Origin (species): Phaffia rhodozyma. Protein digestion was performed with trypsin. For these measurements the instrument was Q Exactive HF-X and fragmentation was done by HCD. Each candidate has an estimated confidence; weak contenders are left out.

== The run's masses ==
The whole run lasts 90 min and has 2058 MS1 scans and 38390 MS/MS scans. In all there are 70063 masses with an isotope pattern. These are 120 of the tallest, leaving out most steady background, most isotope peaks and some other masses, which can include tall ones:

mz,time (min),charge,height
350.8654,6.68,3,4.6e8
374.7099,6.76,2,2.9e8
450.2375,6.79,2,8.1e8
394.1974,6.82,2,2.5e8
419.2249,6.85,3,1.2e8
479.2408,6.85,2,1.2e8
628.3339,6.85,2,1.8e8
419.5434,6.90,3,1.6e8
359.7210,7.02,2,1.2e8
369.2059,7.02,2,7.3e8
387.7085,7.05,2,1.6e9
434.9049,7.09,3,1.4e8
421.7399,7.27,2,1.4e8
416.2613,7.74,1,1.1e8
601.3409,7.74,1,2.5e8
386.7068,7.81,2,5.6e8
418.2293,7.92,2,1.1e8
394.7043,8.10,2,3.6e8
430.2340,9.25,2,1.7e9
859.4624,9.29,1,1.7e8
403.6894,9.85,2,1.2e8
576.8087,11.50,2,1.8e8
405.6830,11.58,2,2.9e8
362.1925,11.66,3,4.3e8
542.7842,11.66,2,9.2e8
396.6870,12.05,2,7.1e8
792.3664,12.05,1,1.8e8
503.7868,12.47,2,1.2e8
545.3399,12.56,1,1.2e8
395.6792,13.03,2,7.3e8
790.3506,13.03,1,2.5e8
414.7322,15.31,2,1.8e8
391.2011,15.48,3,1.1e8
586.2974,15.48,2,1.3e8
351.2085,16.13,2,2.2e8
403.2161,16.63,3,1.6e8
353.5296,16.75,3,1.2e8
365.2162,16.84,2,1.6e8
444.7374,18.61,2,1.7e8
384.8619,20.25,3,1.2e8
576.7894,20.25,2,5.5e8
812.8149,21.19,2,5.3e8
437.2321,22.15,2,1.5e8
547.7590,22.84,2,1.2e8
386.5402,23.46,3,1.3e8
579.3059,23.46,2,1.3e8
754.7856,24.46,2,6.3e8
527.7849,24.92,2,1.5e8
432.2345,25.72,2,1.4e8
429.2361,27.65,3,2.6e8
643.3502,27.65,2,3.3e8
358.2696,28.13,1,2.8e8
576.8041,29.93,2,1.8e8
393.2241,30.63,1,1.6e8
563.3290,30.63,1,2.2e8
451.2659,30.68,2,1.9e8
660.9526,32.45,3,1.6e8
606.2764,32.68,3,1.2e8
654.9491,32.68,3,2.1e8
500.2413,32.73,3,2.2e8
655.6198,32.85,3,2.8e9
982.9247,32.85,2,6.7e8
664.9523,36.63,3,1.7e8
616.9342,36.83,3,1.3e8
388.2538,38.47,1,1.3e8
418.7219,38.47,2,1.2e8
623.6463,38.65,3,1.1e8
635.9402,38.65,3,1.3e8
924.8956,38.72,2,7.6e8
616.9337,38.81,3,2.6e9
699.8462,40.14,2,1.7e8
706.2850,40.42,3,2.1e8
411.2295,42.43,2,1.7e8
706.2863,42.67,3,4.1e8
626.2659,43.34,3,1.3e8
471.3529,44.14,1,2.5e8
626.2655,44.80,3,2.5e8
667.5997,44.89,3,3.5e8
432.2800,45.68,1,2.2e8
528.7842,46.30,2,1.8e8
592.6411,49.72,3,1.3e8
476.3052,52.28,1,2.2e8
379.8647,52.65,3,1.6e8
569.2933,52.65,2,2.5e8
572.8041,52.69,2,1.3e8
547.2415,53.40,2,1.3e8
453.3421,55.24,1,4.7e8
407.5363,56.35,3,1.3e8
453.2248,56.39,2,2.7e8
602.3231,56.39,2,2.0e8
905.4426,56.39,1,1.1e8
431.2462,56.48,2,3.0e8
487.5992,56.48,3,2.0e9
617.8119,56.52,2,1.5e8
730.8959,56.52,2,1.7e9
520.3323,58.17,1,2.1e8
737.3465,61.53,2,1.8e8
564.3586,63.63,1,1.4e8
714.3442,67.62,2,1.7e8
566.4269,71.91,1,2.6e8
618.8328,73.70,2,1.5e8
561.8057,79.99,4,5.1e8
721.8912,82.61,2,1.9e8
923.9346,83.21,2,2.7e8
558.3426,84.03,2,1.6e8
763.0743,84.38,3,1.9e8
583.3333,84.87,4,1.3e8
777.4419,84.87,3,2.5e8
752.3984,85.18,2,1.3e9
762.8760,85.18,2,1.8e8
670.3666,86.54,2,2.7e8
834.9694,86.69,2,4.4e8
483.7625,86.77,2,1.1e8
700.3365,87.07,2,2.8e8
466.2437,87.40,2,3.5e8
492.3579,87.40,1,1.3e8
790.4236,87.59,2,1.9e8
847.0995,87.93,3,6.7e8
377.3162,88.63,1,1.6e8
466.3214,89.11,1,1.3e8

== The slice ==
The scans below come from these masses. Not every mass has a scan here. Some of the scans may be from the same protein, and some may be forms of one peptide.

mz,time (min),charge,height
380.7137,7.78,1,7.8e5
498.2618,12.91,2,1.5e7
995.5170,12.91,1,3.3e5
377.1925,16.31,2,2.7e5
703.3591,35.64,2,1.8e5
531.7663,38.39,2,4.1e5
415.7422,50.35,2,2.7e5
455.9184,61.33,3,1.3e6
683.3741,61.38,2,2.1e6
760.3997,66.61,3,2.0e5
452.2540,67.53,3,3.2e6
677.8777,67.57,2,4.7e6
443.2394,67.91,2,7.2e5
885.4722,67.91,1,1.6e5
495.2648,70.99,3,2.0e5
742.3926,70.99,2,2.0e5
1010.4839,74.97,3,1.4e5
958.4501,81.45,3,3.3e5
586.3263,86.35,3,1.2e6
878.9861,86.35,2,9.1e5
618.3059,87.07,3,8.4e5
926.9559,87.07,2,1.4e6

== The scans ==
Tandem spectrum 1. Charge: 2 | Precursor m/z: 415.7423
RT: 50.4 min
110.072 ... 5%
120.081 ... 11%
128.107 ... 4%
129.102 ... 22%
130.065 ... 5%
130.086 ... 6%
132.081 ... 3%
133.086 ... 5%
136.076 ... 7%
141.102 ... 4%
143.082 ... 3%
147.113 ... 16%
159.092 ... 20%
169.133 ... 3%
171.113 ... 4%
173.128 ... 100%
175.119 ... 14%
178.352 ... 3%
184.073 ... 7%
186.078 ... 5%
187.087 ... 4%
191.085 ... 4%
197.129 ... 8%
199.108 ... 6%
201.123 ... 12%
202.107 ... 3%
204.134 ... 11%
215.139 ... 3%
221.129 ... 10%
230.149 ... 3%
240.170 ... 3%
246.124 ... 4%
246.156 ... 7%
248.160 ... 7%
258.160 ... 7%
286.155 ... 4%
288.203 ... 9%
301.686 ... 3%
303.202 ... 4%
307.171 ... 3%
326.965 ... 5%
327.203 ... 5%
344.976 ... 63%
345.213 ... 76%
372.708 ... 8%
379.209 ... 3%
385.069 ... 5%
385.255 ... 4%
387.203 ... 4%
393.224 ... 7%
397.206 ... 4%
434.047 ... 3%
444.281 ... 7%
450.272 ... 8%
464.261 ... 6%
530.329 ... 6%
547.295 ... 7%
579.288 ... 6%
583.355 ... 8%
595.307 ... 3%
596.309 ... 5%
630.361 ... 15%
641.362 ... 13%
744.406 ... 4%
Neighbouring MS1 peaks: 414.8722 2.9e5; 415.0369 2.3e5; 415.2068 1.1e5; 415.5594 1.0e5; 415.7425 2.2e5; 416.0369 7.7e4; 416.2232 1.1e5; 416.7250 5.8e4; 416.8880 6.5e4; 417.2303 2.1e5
Explained peaks:
- y1-H2O, 129.102
- y1-NH3, 130.086
- y1, 147.113
- immonium W, 159.092
- int(VP-CO), 169.133
- int(PT-CO), 171.113
- a2, 173.128
- int(VP), 197.129
- int(PT), 199.108
- b2, 201.123
- y2-H2O, 230.149
- y2, 248.160
- int(WV-CO), 258.160
- int(WV), 286.155
- y5-NH3²⁺, 307.171
- y3-H2O, 327.203
- y3, 345.213
- b3, 387.203
- y4, 444.281
- y5, 630.361
Suggested sequence: SIWVPTK 80%; or other 20%

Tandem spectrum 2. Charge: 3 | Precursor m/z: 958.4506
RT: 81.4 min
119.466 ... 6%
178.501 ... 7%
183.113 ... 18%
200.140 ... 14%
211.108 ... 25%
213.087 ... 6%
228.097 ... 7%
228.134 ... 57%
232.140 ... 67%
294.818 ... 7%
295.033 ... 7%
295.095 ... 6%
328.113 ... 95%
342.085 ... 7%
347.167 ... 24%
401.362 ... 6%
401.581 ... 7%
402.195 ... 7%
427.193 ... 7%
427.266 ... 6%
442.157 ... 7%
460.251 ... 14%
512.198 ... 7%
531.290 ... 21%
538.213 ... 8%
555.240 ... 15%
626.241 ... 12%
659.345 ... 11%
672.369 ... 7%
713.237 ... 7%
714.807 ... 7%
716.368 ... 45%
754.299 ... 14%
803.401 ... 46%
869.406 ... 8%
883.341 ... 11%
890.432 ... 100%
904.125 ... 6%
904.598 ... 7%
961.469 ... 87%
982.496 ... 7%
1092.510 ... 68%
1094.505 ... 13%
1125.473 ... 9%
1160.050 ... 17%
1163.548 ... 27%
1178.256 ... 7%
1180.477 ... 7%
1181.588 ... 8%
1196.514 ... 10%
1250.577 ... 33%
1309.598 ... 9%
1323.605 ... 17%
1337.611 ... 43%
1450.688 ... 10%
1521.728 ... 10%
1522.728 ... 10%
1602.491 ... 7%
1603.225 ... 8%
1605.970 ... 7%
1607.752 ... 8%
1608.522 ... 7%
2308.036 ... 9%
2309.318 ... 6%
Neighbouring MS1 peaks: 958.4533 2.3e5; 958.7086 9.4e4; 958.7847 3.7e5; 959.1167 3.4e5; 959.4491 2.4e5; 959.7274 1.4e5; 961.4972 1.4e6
Explained peaks:
- a2, 200.140
- b2-NH3, 211.108
- int(PD), 213.087
- b2, 228.134
- y2, 232.140
- int(PDD), 328.113
- y3, 347.167
- int(PSNQ), 427.193
- int(K(gg)AL), 427.266
- int(NPDD), 442.157
- y4, 460.251
- int(PDDPS), 512.198
- y5, 531.290
- b5-NH3, 538.213
- b5, 555.240
- int(PDDPSN), 626.241
- y6, 659.345
- y7, 716.368
- y8, 803.401
- y9, 890.432
- y10, 961.469
- y11, 1092.510
- y22²⁺, 1160.050
- y12, 1163.548
- y13, 1250.577
- y25²⁺, 1323.605
- y14, 1337.611
- y15, 1450.688
- y16, 1521.728
- y16 13C, 1522.728
Suggested sequence: LNPDDPSNQEK(gg)ALSSAMASSGQALDGR 99%

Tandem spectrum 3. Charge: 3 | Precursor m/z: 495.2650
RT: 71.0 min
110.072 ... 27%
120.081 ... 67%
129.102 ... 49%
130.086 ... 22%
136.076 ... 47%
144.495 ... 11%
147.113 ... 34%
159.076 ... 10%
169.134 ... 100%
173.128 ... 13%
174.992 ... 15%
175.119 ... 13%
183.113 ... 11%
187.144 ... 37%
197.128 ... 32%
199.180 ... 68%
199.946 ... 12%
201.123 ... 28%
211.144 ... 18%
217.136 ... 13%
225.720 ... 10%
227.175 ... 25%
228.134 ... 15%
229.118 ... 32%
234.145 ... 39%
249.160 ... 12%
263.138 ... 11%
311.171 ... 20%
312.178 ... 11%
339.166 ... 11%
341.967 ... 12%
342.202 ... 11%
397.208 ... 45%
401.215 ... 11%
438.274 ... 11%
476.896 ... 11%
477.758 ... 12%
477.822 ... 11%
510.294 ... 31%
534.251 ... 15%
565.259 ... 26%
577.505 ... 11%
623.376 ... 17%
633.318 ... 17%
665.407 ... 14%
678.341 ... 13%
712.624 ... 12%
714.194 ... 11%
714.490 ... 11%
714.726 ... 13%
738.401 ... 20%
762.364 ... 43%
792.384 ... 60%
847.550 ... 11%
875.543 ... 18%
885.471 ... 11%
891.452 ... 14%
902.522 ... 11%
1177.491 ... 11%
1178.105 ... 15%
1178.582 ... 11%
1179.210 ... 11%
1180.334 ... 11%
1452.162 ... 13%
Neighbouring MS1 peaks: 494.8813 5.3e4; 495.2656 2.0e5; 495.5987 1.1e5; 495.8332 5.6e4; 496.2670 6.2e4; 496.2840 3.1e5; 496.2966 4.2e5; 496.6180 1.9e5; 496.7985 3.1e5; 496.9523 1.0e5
Explained peaks:
- immonium F, 120.081
- y1-H2O, 129.102
- y1-NH3, 130.086
- immonium Y, 136.076
- y1, 147.113
- a2, 201.123
- b2, 229.118
- y2, 234.145
- b3-H2O, 339.166
- int(DLL), 342.202
- y3, 397.208
- y4, 510.294
- y5, 623.376
- y6, 738.401
- y7, 885.471
Suggested sequence: LDQK(gg)FDLLYSK 99%

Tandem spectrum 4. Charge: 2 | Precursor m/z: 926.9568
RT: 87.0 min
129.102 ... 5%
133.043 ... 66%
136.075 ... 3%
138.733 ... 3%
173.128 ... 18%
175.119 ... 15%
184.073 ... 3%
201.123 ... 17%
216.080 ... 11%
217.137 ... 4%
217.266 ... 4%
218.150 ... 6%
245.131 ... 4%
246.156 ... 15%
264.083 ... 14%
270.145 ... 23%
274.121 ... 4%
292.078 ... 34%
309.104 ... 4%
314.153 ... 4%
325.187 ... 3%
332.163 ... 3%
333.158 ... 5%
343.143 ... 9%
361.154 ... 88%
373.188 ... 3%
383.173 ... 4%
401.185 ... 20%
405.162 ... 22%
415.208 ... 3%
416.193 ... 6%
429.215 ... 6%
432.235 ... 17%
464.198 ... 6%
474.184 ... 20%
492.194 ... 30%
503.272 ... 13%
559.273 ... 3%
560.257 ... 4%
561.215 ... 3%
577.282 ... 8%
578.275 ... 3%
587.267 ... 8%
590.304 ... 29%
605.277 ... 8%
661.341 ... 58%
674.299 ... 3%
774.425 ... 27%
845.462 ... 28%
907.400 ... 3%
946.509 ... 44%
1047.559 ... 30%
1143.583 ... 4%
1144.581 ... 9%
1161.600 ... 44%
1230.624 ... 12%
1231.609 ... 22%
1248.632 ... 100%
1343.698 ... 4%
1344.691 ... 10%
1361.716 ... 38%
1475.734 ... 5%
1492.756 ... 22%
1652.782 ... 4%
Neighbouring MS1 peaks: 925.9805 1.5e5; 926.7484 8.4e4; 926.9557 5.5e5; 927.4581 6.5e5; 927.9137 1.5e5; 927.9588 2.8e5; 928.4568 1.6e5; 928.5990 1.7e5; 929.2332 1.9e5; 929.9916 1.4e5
Explained peaks:
- immonium C(cam), 133.043
- a2, 173.128
- y1, 175.119
- b2, 201.123
- int(ML-CO), 217.137
- int(ML), 245.131
- y2, 246.156
- int(C(cam)M-CO), 264.083
- int(LC(cam)), 274.121
- int(C(cam)M), 292.078
- int(MLS-H2O), 314.153
- int(MLS), 332.163
- a3, 333.158
- b3-H2O, 343.143
- b3, 361.154
- int(LC(cam)M), 405.162
- y3-NH3, 415.208
- int(ASAW), 416.193
- y3, 432.235
- a4, 464.198
- b4-H2O, 474.184
- b4, 492.194
- y4, 503.272
- a5, 577.282
- b5-H2O, 587.267
- y5, 590.304
- b5, 605.277
- y6, 661.341
- b6-H2O, 674.299
- y7, 774.425
- y8, 845.462
- b8, 907.400
- y9, 946.509
- y10, 1047.559
- y11-H2O, 1143.583
- y11-NH3, 1144.581
- y11, 1161.600
- y12-H2O, 1230.624
- y12-NH3, 1231.609
- y12, 1248.632
- y13-H2O, 1343.698
- y13-NH3, 1344.691
- y13, 1361.716
- y14-NH3, 1475.734
- y14, 1492.756
- y15, 1652.782
Suggested sequence: SLC(cam)MLSNTTAIASAWAR 99%

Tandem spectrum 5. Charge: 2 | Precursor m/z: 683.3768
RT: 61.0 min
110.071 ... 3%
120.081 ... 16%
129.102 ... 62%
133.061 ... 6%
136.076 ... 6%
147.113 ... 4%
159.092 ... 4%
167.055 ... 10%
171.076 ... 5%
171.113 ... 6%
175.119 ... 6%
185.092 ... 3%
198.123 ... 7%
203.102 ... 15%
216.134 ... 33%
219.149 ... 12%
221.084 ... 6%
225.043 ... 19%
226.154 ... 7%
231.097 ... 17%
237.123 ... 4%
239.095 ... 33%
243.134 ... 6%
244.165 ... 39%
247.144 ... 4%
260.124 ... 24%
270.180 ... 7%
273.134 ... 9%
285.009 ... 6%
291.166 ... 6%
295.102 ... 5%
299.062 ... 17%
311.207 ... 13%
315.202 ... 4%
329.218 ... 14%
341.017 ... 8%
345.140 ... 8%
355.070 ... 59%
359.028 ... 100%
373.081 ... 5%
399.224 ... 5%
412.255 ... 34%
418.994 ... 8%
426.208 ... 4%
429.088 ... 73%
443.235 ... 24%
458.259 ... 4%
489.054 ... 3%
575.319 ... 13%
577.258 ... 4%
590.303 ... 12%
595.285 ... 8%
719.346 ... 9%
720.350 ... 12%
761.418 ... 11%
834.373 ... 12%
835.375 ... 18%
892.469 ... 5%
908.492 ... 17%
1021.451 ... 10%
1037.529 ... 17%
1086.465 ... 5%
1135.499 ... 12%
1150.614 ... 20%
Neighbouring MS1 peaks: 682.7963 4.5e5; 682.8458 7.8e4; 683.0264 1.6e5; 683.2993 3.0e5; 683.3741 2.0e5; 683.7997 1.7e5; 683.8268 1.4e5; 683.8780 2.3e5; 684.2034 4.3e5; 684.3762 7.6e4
Explained peaks:
- immonium F, 120.081
- y1-H2O, 129.102
- immonium Y, 136.076
- y1, 147.113
- b2-H2O, 198.123
- b2, 216.134
- y2-H2O, 226.154
- y2, 244.165
- b3-H2O, 311.207
- y3, 315.202
- b3, 329.218
- y4, 412.255
- b4, 458.259
- y5, 575.319
- y7, 761.418
- y8, 908.492
- y9, 1037.529
- y10, 1150.614
Suggested sequence: SKLEFSVYPAPK 99%
Likely interfering peptide: TENWDEFPNGR, 2+, precursor 682.80. Ions: y1 175.119, b2 231.097, b3 345.140, y4 443.235, y5 590.303, y6 719.346, y7 834.373

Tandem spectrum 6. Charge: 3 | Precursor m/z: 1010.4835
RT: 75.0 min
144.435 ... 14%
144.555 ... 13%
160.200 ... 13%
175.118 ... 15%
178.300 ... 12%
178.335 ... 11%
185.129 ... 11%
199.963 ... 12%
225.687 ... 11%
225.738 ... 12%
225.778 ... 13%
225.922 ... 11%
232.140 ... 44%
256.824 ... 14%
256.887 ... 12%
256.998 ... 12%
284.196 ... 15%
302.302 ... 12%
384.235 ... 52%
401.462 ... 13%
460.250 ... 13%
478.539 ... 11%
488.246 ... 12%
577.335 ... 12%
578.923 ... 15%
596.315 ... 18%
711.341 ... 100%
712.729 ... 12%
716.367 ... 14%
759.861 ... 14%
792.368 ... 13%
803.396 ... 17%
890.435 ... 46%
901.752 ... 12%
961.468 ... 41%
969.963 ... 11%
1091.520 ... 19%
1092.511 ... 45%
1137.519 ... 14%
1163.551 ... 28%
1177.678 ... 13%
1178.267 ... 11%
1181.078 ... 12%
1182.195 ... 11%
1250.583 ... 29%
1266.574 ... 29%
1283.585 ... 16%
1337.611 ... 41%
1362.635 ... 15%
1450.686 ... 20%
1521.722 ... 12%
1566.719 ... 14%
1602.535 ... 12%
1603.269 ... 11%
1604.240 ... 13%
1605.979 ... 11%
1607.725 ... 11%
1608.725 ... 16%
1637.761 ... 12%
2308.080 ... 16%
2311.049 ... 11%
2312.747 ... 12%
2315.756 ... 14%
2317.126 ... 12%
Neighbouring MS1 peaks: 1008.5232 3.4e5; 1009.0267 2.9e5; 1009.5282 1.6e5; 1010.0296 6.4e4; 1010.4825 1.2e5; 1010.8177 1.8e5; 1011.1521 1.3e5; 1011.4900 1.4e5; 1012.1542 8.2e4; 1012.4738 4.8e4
Compared with scan 2, this peptide measures about 156.10 Da heavier. The peaks in common include scan 2's y9, y10, y11, y12, y13, y14, y15 and y16. Moved by the same mass: that scan's b2 to 384.235 (b3 here), b5 to 711.341 (b6 here).
Explained peaks:
- y1, 175.118
- int(AL), 185.129
- y2, 232.140
- b3, 384.235
- y4, 460.250
- b5, 596.315
- b6, 711.341
- y7, 716.367
- y8, 803.396
- y9, 890.435
- y10, 961.468
- y11, 1092.511
- b10, 1137.519
- y12, 1163.551
- y13, 1250.583
- b11, 1266.574
- y14, 1337.611
- y15, 1450.686
- y16, 1521.722
Suggested sequence: RLNPDDPSNQEK(gg)ALSSAMASSGQALDGR 99%

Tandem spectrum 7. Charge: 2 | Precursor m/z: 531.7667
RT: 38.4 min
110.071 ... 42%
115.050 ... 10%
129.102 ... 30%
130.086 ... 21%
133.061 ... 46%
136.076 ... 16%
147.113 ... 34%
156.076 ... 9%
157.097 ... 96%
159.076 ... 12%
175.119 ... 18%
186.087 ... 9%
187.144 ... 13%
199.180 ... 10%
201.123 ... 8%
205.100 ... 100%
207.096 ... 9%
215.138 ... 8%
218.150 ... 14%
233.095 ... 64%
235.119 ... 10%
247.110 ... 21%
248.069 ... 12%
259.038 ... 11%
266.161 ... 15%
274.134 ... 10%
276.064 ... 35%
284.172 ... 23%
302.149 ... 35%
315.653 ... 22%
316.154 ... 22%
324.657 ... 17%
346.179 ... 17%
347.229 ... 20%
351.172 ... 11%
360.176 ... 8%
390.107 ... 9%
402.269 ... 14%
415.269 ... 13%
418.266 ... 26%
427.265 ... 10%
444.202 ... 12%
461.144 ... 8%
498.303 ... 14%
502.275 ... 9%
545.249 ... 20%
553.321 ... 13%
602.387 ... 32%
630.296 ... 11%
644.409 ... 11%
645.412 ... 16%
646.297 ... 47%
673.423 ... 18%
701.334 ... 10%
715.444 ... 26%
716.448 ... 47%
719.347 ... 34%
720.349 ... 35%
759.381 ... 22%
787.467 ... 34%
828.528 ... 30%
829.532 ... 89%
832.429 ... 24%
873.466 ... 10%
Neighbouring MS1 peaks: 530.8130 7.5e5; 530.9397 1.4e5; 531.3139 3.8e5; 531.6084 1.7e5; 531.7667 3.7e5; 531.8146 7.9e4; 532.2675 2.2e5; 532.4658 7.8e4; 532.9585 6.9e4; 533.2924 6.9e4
Explained peaks:
- y1-H2O, 129.102
- y1-NH3, 130.086
- y1, 147.113
- a2, 248.069
- b2, 276.064
- y3, 347.229
- b3, 390.107
- y4, 418.266
- b4, 461.144
- y6, 602.387
- y7, 673.423
- y8, 787.467
Suggested sequence: DC(cam)NAAIASIK 99%

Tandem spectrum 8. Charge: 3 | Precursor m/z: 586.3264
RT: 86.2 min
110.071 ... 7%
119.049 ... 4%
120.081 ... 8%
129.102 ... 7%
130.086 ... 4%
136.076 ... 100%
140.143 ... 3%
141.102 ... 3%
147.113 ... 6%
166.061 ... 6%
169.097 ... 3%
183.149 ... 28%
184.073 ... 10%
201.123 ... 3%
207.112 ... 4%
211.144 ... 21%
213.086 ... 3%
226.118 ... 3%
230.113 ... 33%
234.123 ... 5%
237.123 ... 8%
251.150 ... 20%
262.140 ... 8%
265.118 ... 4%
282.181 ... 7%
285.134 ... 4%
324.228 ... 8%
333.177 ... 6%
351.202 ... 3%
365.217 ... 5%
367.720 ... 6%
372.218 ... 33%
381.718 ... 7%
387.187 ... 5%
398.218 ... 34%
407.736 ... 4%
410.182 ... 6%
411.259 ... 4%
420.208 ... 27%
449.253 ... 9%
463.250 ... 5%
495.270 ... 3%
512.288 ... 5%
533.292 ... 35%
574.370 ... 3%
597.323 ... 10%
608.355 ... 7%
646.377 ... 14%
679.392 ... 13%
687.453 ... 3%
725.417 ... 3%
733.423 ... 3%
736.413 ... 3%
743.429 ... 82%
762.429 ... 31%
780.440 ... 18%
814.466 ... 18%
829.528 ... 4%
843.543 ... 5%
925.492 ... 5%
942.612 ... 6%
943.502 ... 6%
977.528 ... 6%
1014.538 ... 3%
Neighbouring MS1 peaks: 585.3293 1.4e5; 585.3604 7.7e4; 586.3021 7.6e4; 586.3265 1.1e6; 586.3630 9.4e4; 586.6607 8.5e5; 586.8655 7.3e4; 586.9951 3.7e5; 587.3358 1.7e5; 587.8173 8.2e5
Explained peaks:
- immonium H, 110.071
- immonium F, 120.081
- y1-H2O, 129.102
- y1-NH3, 130.086
- immonium Y, 136.076
- int(AP-CO), 141.102
- y1, 147.113
- int(AP), 169.097
- int(PL-CO), 183.149
- int(LS), 201.123
- int(PL), 211.144
- int(TY-CO), 237.123
- b2, 251.150
- y2, 262.140
- int(TY), 265.118
- int(PLA), 282.181
- int(HF), 285.134
- int(PIL), 324.228
- y3, 333.177
- y7²⁺, 372.218
- b7-H2O²⁺, 381.718
- int(LSAD), 387.187
- b3, 398.218
- y8²⁺, 407.736
- int(PILS), 411.259
- y4, 420.208
- b8-H2O²⁺, 463.250
- b4, 495.270
- y5, 533.292
- int(PILSAD), 597.323
- b5, 608.355
- y6, 646.377
- b6, 679.392
- y7-H2O, 725.417
- y7, 743.429
- b7-H2O, 762.429
- b7, 780.440
- y8, 814.466
- b8-H2O, 925.492
- b8, 943.502
- y9, 977.528
- b9, 1014.538
Suggested sequence: IHFPLATYAPILSADK 99%

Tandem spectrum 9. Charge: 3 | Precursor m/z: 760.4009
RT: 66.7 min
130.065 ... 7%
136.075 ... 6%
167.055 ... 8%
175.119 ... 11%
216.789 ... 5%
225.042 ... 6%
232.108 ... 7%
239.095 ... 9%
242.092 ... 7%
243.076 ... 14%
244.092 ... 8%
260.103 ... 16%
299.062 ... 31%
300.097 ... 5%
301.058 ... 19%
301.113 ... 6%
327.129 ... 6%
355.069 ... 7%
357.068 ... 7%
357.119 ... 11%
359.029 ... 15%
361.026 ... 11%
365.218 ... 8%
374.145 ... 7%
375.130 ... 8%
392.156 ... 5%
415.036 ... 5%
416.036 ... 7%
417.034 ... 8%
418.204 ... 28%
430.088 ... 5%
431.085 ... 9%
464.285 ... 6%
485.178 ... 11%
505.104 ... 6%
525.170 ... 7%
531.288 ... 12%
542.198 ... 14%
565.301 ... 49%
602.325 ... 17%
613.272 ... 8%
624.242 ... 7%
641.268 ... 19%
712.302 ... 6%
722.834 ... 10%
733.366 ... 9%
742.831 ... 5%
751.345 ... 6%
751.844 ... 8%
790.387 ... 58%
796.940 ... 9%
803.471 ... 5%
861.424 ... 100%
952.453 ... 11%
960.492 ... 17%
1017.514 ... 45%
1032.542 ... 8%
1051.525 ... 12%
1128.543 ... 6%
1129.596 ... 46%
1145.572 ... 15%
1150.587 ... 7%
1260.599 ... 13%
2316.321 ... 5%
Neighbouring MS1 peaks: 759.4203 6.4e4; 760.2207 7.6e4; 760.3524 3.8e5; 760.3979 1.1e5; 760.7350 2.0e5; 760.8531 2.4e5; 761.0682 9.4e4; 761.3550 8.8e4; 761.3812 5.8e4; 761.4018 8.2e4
Explained peaks:
- y1, 175.119
- y10²⁺, 565.301
- y15²⁺, 796.940
- y6, 803.471
- b9, 952.453
- y9, 1032.542
- b10, 1051.525
- y10, 1129.596
- b11, 1150.587
Suggested sequence: LGIC(cam)NEPPAVVPGGDTVK(gg)VSR 90%

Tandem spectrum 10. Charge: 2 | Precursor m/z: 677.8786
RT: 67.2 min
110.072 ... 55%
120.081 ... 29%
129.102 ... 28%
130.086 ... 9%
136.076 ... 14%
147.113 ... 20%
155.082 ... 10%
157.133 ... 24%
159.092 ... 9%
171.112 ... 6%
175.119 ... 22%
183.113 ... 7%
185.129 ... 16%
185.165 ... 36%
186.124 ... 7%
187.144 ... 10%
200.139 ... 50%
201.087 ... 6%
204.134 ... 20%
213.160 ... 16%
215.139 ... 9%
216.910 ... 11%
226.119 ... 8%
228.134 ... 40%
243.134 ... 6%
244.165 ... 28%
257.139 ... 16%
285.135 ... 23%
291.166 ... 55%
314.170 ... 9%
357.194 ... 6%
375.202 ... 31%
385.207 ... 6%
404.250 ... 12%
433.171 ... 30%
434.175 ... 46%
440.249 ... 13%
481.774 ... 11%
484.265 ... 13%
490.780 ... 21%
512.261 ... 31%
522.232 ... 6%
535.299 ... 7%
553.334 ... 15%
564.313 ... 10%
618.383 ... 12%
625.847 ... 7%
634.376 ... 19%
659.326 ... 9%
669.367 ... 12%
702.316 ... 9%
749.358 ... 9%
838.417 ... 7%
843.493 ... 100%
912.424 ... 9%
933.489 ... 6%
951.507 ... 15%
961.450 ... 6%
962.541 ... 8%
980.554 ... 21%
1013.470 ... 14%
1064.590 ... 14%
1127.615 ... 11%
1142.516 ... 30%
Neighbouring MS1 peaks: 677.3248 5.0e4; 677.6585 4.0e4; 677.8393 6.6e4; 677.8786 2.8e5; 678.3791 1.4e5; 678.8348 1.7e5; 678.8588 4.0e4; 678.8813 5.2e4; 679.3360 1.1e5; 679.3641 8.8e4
Explained peaks:
- immonium H, 110.072
- immonium F, 120.081
- y1-H2O, 129.102
- y1-NH3, 130.086
- y1, 147.113
- y2-H2O, 186.124
- int(TL-CO), 187.144
- a2, 200.139
- y2, 204.134
- int(TL), 215.139
- int(PQ), 226.119
- b2, 228.134
- int(FH-CO), 257.139
- int(FH), 285.135
- y3, 291.166
- b3-H2O, 357.194
- b3, 375.202
- y4, 404.250
- int(PQTL), 440.249
- y9-H2O²⁺, 481.774
- a4, 484.265
- y9²⁺, 490.780
- b4, 512.261
- int(PQTLI), 553.334
- y10²⁺, 564.313
- y6, 618.383
- p-NH3²⁺, 669.367
- b7, 838.417
- y8, 843.493
- b8-H2O, 933.489
- b8, 951.507
- y9-H2O, 962.541
- y9, 980.554
- b9, 1064.590
- y10, 1127.615
Suggested sequence: NLFHPQTLISGK 99%

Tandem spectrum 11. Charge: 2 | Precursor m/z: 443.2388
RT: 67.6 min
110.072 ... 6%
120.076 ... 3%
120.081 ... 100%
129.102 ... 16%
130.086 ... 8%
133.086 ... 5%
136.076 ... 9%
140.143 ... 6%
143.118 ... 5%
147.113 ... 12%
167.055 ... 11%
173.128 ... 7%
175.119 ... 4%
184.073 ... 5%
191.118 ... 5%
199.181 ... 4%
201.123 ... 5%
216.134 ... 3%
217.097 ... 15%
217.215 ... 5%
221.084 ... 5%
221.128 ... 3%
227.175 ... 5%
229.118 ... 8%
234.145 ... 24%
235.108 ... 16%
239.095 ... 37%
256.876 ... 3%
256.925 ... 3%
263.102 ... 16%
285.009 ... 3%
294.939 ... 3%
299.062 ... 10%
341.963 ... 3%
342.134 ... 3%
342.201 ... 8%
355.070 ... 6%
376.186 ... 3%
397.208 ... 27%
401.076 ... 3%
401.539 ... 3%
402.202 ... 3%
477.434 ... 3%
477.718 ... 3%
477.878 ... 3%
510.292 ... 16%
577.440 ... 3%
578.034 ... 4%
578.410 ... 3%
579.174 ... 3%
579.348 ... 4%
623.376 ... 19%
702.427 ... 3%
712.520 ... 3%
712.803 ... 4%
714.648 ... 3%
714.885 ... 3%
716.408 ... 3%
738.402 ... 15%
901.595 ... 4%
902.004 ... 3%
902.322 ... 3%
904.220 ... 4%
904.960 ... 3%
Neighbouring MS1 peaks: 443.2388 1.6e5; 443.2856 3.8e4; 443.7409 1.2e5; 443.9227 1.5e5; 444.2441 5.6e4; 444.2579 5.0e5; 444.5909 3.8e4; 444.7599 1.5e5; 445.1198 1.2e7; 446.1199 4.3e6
Relative to scan 3, the neutral mass is about 598.31 Da lighter. The peaks in common include that scan's y1, y2, y3, y4, y5 and y6.
Explained peaks:
- immonium F, 120.081
- y1-H2O, 129.102
- y1-NH3, 130.086
- immonium Y, 136.076
- y1, 147.113
- int(LL-CO), 199.181
- int(DL-CO), 201.123
- y2-H2O, 216.134
- int(LL), 227.175
- int(DL), 229.118
- y2, 234.145
- a2, 235.108
- b2, 263.102
- int(DLL), 342.201
- b3, 376.186
- y3, 397.208
- y4, 510.292
- y5, 623.376
- y6, 738.402
Suggested sequence: FDLLYSK 99%

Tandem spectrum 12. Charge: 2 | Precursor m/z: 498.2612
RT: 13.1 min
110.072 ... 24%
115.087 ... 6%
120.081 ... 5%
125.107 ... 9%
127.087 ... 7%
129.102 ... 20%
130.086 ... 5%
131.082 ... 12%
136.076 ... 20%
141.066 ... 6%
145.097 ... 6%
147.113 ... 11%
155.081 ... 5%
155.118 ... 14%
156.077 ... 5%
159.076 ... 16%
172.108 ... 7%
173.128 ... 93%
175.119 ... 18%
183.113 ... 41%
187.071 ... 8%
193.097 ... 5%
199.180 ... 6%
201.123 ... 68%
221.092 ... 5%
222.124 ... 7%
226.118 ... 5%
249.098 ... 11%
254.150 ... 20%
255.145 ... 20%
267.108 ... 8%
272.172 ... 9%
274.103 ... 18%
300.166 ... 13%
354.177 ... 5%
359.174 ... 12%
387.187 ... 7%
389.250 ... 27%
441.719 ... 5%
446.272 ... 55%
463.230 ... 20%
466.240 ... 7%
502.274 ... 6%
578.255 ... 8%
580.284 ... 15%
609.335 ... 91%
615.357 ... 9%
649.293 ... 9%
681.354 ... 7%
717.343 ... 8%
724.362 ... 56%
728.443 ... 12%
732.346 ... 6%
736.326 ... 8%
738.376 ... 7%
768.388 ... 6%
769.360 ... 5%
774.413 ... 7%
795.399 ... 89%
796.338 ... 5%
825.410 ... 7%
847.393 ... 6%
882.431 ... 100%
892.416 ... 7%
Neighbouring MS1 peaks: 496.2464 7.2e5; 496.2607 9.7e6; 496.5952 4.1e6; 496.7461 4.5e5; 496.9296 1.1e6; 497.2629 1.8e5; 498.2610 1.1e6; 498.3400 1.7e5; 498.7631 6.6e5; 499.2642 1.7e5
Explained peaks:
- y1-H2O, 129.102
- y1-NH3, 130.086
- int(SA-CO), 131.082
- immonium Y, 136.076
- int(SA-H2O), 141.066
- y1, 147.113
- int(SA), 159.076
- a2, 173.128
- b2-H2O, 183.113
- int(AD), 187.071
- int(YG-CO), 193.097
- b2, 201.123
- int(YG), 221.092
- b3-H2O, 254.150
- int(GK(gg)-CO), 272.172
- int(SAD), 274.103
- int(GK(gg)), 300.166
- b4, 387.187
- y2, 389.250
- y7²⁺, 441.719
- y3, 446.272
- int(YGK(gg)), 463.230
- int(DYGK(gg)), 578.255
- y4, 609.335
- y5, 724.362
- y6, 795.399
- y7, 882.431
Suggested sequence: LSADYGK(gg)K 99%

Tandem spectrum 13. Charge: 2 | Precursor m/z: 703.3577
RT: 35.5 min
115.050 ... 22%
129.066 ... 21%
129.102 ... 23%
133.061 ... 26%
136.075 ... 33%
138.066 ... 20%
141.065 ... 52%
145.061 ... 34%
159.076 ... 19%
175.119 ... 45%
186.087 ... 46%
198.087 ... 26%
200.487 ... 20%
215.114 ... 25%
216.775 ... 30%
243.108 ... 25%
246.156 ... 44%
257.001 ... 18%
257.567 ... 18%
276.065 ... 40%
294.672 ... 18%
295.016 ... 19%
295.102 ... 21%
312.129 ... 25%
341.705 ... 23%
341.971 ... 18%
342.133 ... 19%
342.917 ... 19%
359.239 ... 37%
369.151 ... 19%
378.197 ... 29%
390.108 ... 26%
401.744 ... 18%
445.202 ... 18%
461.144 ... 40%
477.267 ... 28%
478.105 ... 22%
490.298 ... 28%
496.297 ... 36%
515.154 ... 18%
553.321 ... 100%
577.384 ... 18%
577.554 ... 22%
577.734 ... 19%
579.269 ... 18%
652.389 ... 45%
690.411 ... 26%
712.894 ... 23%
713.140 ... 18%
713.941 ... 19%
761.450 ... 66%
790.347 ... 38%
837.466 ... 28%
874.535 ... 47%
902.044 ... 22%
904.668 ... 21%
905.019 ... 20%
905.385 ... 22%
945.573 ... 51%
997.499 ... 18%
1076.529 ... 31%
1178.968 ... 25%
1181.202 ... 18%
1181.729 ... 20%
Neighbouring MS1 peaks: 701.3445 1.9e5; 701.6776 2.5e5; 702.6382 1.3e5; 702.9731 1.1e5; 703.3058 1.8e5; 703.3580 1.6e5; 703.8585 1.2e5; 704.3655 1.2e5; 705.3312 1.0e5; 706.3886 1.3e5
Compared with scan 7, this peptide measures about 343.18 Da heavier. The peaks in common include scan 7's b2, b3 and b4. Moved by the same mass: scan 7's y1 to 490.298 (y3 here), y3 to 690.411 (y5 here), y4 to 761.450 (y6 here), y6 to 945.573 (y8 here).
Explained peaks:
- y1-H2O, 129.102
- b2, 276.065
- b3, 390.108
- b4, 461.144
- y3, 490.298
- b5-NH3, 515.154
- y5, 690.411
- y6, 761.450
- y7, 874.535
- y8, 945.573
Suggested sequence: DC(cam)NAAIASIK(gg)TK 80%; or DC(cam)NAAIASIKTK(gg) 15%

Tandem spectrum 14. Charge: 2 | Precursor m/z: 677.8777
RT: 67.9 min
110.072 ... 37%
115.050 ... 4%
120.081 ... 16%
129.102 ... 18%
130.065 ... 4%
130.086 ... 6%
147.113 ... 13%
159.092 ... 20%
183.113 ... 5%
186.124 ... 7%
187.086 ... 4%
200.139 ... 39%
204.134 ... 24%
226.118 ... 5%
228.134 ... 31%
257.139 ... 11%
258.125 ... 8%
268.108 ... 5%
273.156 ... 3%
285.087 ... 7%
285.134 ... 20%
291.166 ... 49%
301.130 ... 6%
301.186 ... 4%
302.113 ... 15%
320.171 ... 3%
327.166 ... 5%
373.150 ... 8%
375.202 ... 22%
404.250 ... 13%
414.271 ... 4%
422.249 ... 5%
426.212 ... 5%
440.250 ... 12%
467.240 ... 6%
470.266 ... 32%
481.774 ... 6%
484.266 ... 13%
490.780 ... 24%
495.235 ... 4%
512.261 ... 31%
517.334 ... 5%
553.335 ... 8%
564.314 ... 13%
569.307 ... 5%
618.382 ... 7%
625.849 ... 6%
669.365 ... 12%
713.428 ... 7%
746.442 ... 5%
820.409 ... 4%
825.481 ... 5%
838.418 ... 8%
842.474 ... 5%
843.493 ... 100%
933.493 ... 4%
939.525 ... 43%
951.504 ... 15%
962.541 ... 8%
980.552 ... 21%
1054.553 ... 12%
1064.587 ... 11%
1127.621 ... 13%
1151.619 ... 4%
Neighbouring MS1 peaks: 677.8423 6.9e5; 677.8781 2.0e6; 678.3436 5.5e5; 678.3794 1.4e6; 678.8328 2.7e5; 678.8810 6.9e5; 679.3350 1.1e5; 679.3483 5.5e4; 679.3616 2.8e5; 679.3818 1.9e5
Same precursor as scan 10. Shared peaks include scan 10's y3, y4, y6, y8, y9, y9²⁺, y10 and y10²⁺.
Explained peaks:
- immonium H, 110.072
- immonium F, 120.081
- y1-H2O, 129.102
- y1-NH3, 130.086
- y1, 147.113
- y2-H2O, 186.124
- a2, 200.139
- y2, 204.134
- int(PQ), 226.118
- b2, 228.134
- int(FH-CO), 257.139
- y3-H2O, 273.156
- int(FH), 285.134
- y3, 291.166
- int(PQT), 327.166
- b3, 375.202
- y4, 404.250
- y8²⁺, 422.249
- int(PQTL), 440.250
- y9-H2O²⁺, 481.774
- a4, 484.266
- y9²⁺, 490.780
- b4-NH3, 495.235
- b4, 512.261
- y5, 517.334
- int(PQTLI), 553.335
- y10²⁺, 564.314
- y6, 618.382
- p-NH3²⁺, 669.365
- y7, 746.442
- b7-H2O, 820.409
- y8-H2O, 825.481
- b7, 838.418
- y8, 843.493
- b8-H2O, 933.493
- b8, 951.504
- y9-H2O, 962.541
- y9, 980.552
- b9, 1064.587
- y10, 1127.621
- b10, 1151.619
Suggested sequence: NLFHPQTLISGK 99%

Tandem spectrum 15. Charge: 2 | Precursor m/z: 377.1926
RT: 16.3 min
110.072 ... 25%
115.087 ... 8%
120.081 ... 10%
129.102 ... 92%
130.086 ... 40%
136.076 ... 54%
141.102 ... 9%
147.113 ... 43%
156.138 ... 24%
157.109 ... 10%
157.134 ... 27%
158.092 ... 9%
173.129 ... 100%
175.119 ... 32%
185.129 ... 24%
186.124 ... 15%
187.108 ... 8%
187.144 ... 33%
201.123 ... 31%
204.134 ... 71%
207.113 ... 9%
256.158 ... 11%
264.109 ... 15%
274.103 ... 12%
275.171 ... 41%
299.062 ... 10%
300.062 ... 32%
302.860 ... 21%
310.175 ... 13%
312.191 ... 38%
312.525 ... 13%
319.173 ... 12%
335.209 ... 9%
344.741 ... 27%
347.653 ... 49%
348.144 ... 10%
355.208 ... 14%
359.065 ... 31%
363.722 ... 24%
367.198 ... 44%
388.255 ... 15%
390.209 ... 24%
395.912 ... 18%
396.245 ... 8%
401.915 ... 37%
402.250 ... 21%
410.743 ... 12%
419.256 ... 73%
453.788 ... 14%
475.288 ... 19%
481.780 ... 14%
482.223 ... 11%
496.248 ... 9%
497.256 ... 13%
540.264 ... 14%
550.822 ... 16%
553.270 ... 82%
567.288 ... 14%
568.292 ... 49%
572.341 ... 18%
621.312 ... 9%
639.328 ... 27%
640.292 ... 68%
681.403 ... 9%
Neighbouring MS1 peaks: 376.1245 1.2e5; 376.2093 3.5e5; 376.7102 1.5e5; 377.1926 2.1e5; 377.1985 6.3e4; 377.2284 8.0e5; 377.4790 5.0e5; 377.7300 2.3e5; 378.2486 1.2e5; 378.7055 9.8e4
Against scan 12, this peptide measures about 242.14 Da lighter. The peaks in common include that scan's b2 and y1. Moved by the same mass: that scan's y3 to 204.134 (y2 here), y4 to 367.198 (y3 here), y5 to 482.223 (y4 here), y7 to 640.292 (y6 here).
Explained peaks:
- y1-H2O, 129.102
- y1-NH3, 130.086
- immonium Y, 136.076
- y1, 147.113
- a2, 173.129
- y2-H2O, 186.124
- y2-NH3, 187.108
- b2, 201.123
- y2, 204.134
- int(SAD), 274.103
- y3, 367.198
- y4, 482.223
- y6, 640.292
Suggested sequence: LSADYGK 99%
Likely interfering peptide: RPTRPTKPPSLAGK, 4+, precursor 377.23. Ions: y3 275.171, b3 355.208, y4 388.255, y5 475.288, y6 572.341

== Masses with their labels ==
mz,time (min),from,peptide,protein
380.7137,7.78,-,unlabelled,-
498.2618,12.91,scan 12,LSADYGK(gg)K,Tubulin alpha chain (A0A0F7SGL7)
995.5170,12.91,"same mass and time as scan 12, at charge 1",LSADYGK(gg)K,Tubulin alpha chain (A0A0F7SGL7)
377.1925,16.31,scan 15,LSADYGK,Tubulin alpha chain (A0A0F7SGL7)
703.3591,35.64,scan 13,DC(cam)NAAIASIK(gg)TK (site uncertain),Tubulin alpha chain (A0A0F7SGL7)
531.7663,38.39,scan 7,DC(cam)NAAIASIK,Tubulin alpha chain (A0A0F7SGL7)
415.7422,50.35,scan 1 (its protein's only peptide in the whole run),SIWVPTK (uncertain),"Uncharacterized protein (A0A0F7SR12), if the peptide is right (rests on one peptide)"
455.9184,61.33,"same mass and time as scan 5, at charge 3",SKLEFSVYPAPK,Tubulin alpha chain (A0A0F7SGL7)
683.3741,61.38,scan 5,SKLEFSVYPAPK,Tubulin alpha chain (A0A0F7SGL7)
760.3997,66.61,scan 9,LGIC(cam)NEPPAVVPGGDTVK(gg)VSR,Tubulin alpha chain (A0A0F7SGL7)
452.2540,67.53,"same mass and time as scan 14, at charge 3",NLFHPQTLISGK,Tubulin alpha chain (A0A0F7SGL7)
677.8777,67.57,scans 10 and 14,NLFHPQTLISGK,Tubulin alpha chain (A0A0F7SGL7)
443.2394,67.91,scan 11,FDLLYSK,Tubulin alpha chain (A0A0F7SGL7)
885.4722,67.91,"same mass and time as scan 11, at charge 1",FDLLYSK,Tubulin alpha chain (A0A0F7SGL7)
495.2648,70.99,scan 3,LDQK(gg)FDLLYSK,Tubulin alpha chain (A0A0F7SGL7)
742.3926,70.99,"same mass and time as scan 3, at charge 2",LDQK(gg)FDLLYSK,Tubulin alpha chain (A0A0F7SGL7)
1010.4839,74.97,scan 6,RLNPDDPSNQEK(gg)ALSSAMASSGQALDGR,Uncharacterized protein (A0A0F7SUP4)
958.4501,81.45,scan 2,LNPDDPSNQEK(gg)ALSSAMASSGQALDGR,Uncharacterized protein (A0A0F7SUP4)
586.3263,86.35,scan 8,IHFPLATYAPILSADK,Tubulin alpha chain (A0A0F7SGL7)
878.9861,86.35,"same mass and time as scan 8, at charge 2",IHFPLATYAPILSADK,Tubulin alpha chain (A0A0F7SGL7)
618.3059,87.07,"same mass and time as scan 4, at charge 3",SLC(cam)MLSNTTAIASAWAR,Tubulin alpha chain (A0A0F7SGL7)
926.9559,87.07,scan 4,SLC(cam)MLSNTTAIASAWAR,Tubulin alpha chain (A0A0F7SGL7)

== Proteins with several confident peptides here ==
- Scans 2 and 6: 2 peptides of Uncharacterized protein (A0A0F7SUP4, Phaffia rhodozyma). These scans cover residues 115-142 of its 507 residues.
- Scans 3, 4, 5, 7, 8, 9, 10, 11, 12, 13, 14 and 15: 11 peptides of Tubulin alpha chain (A0A0F7SGL7, Phaffia rhodozyma). These scans cover residues 84-95, 156-175, 264-279, 326-337 and 352-400 of its 448 residues.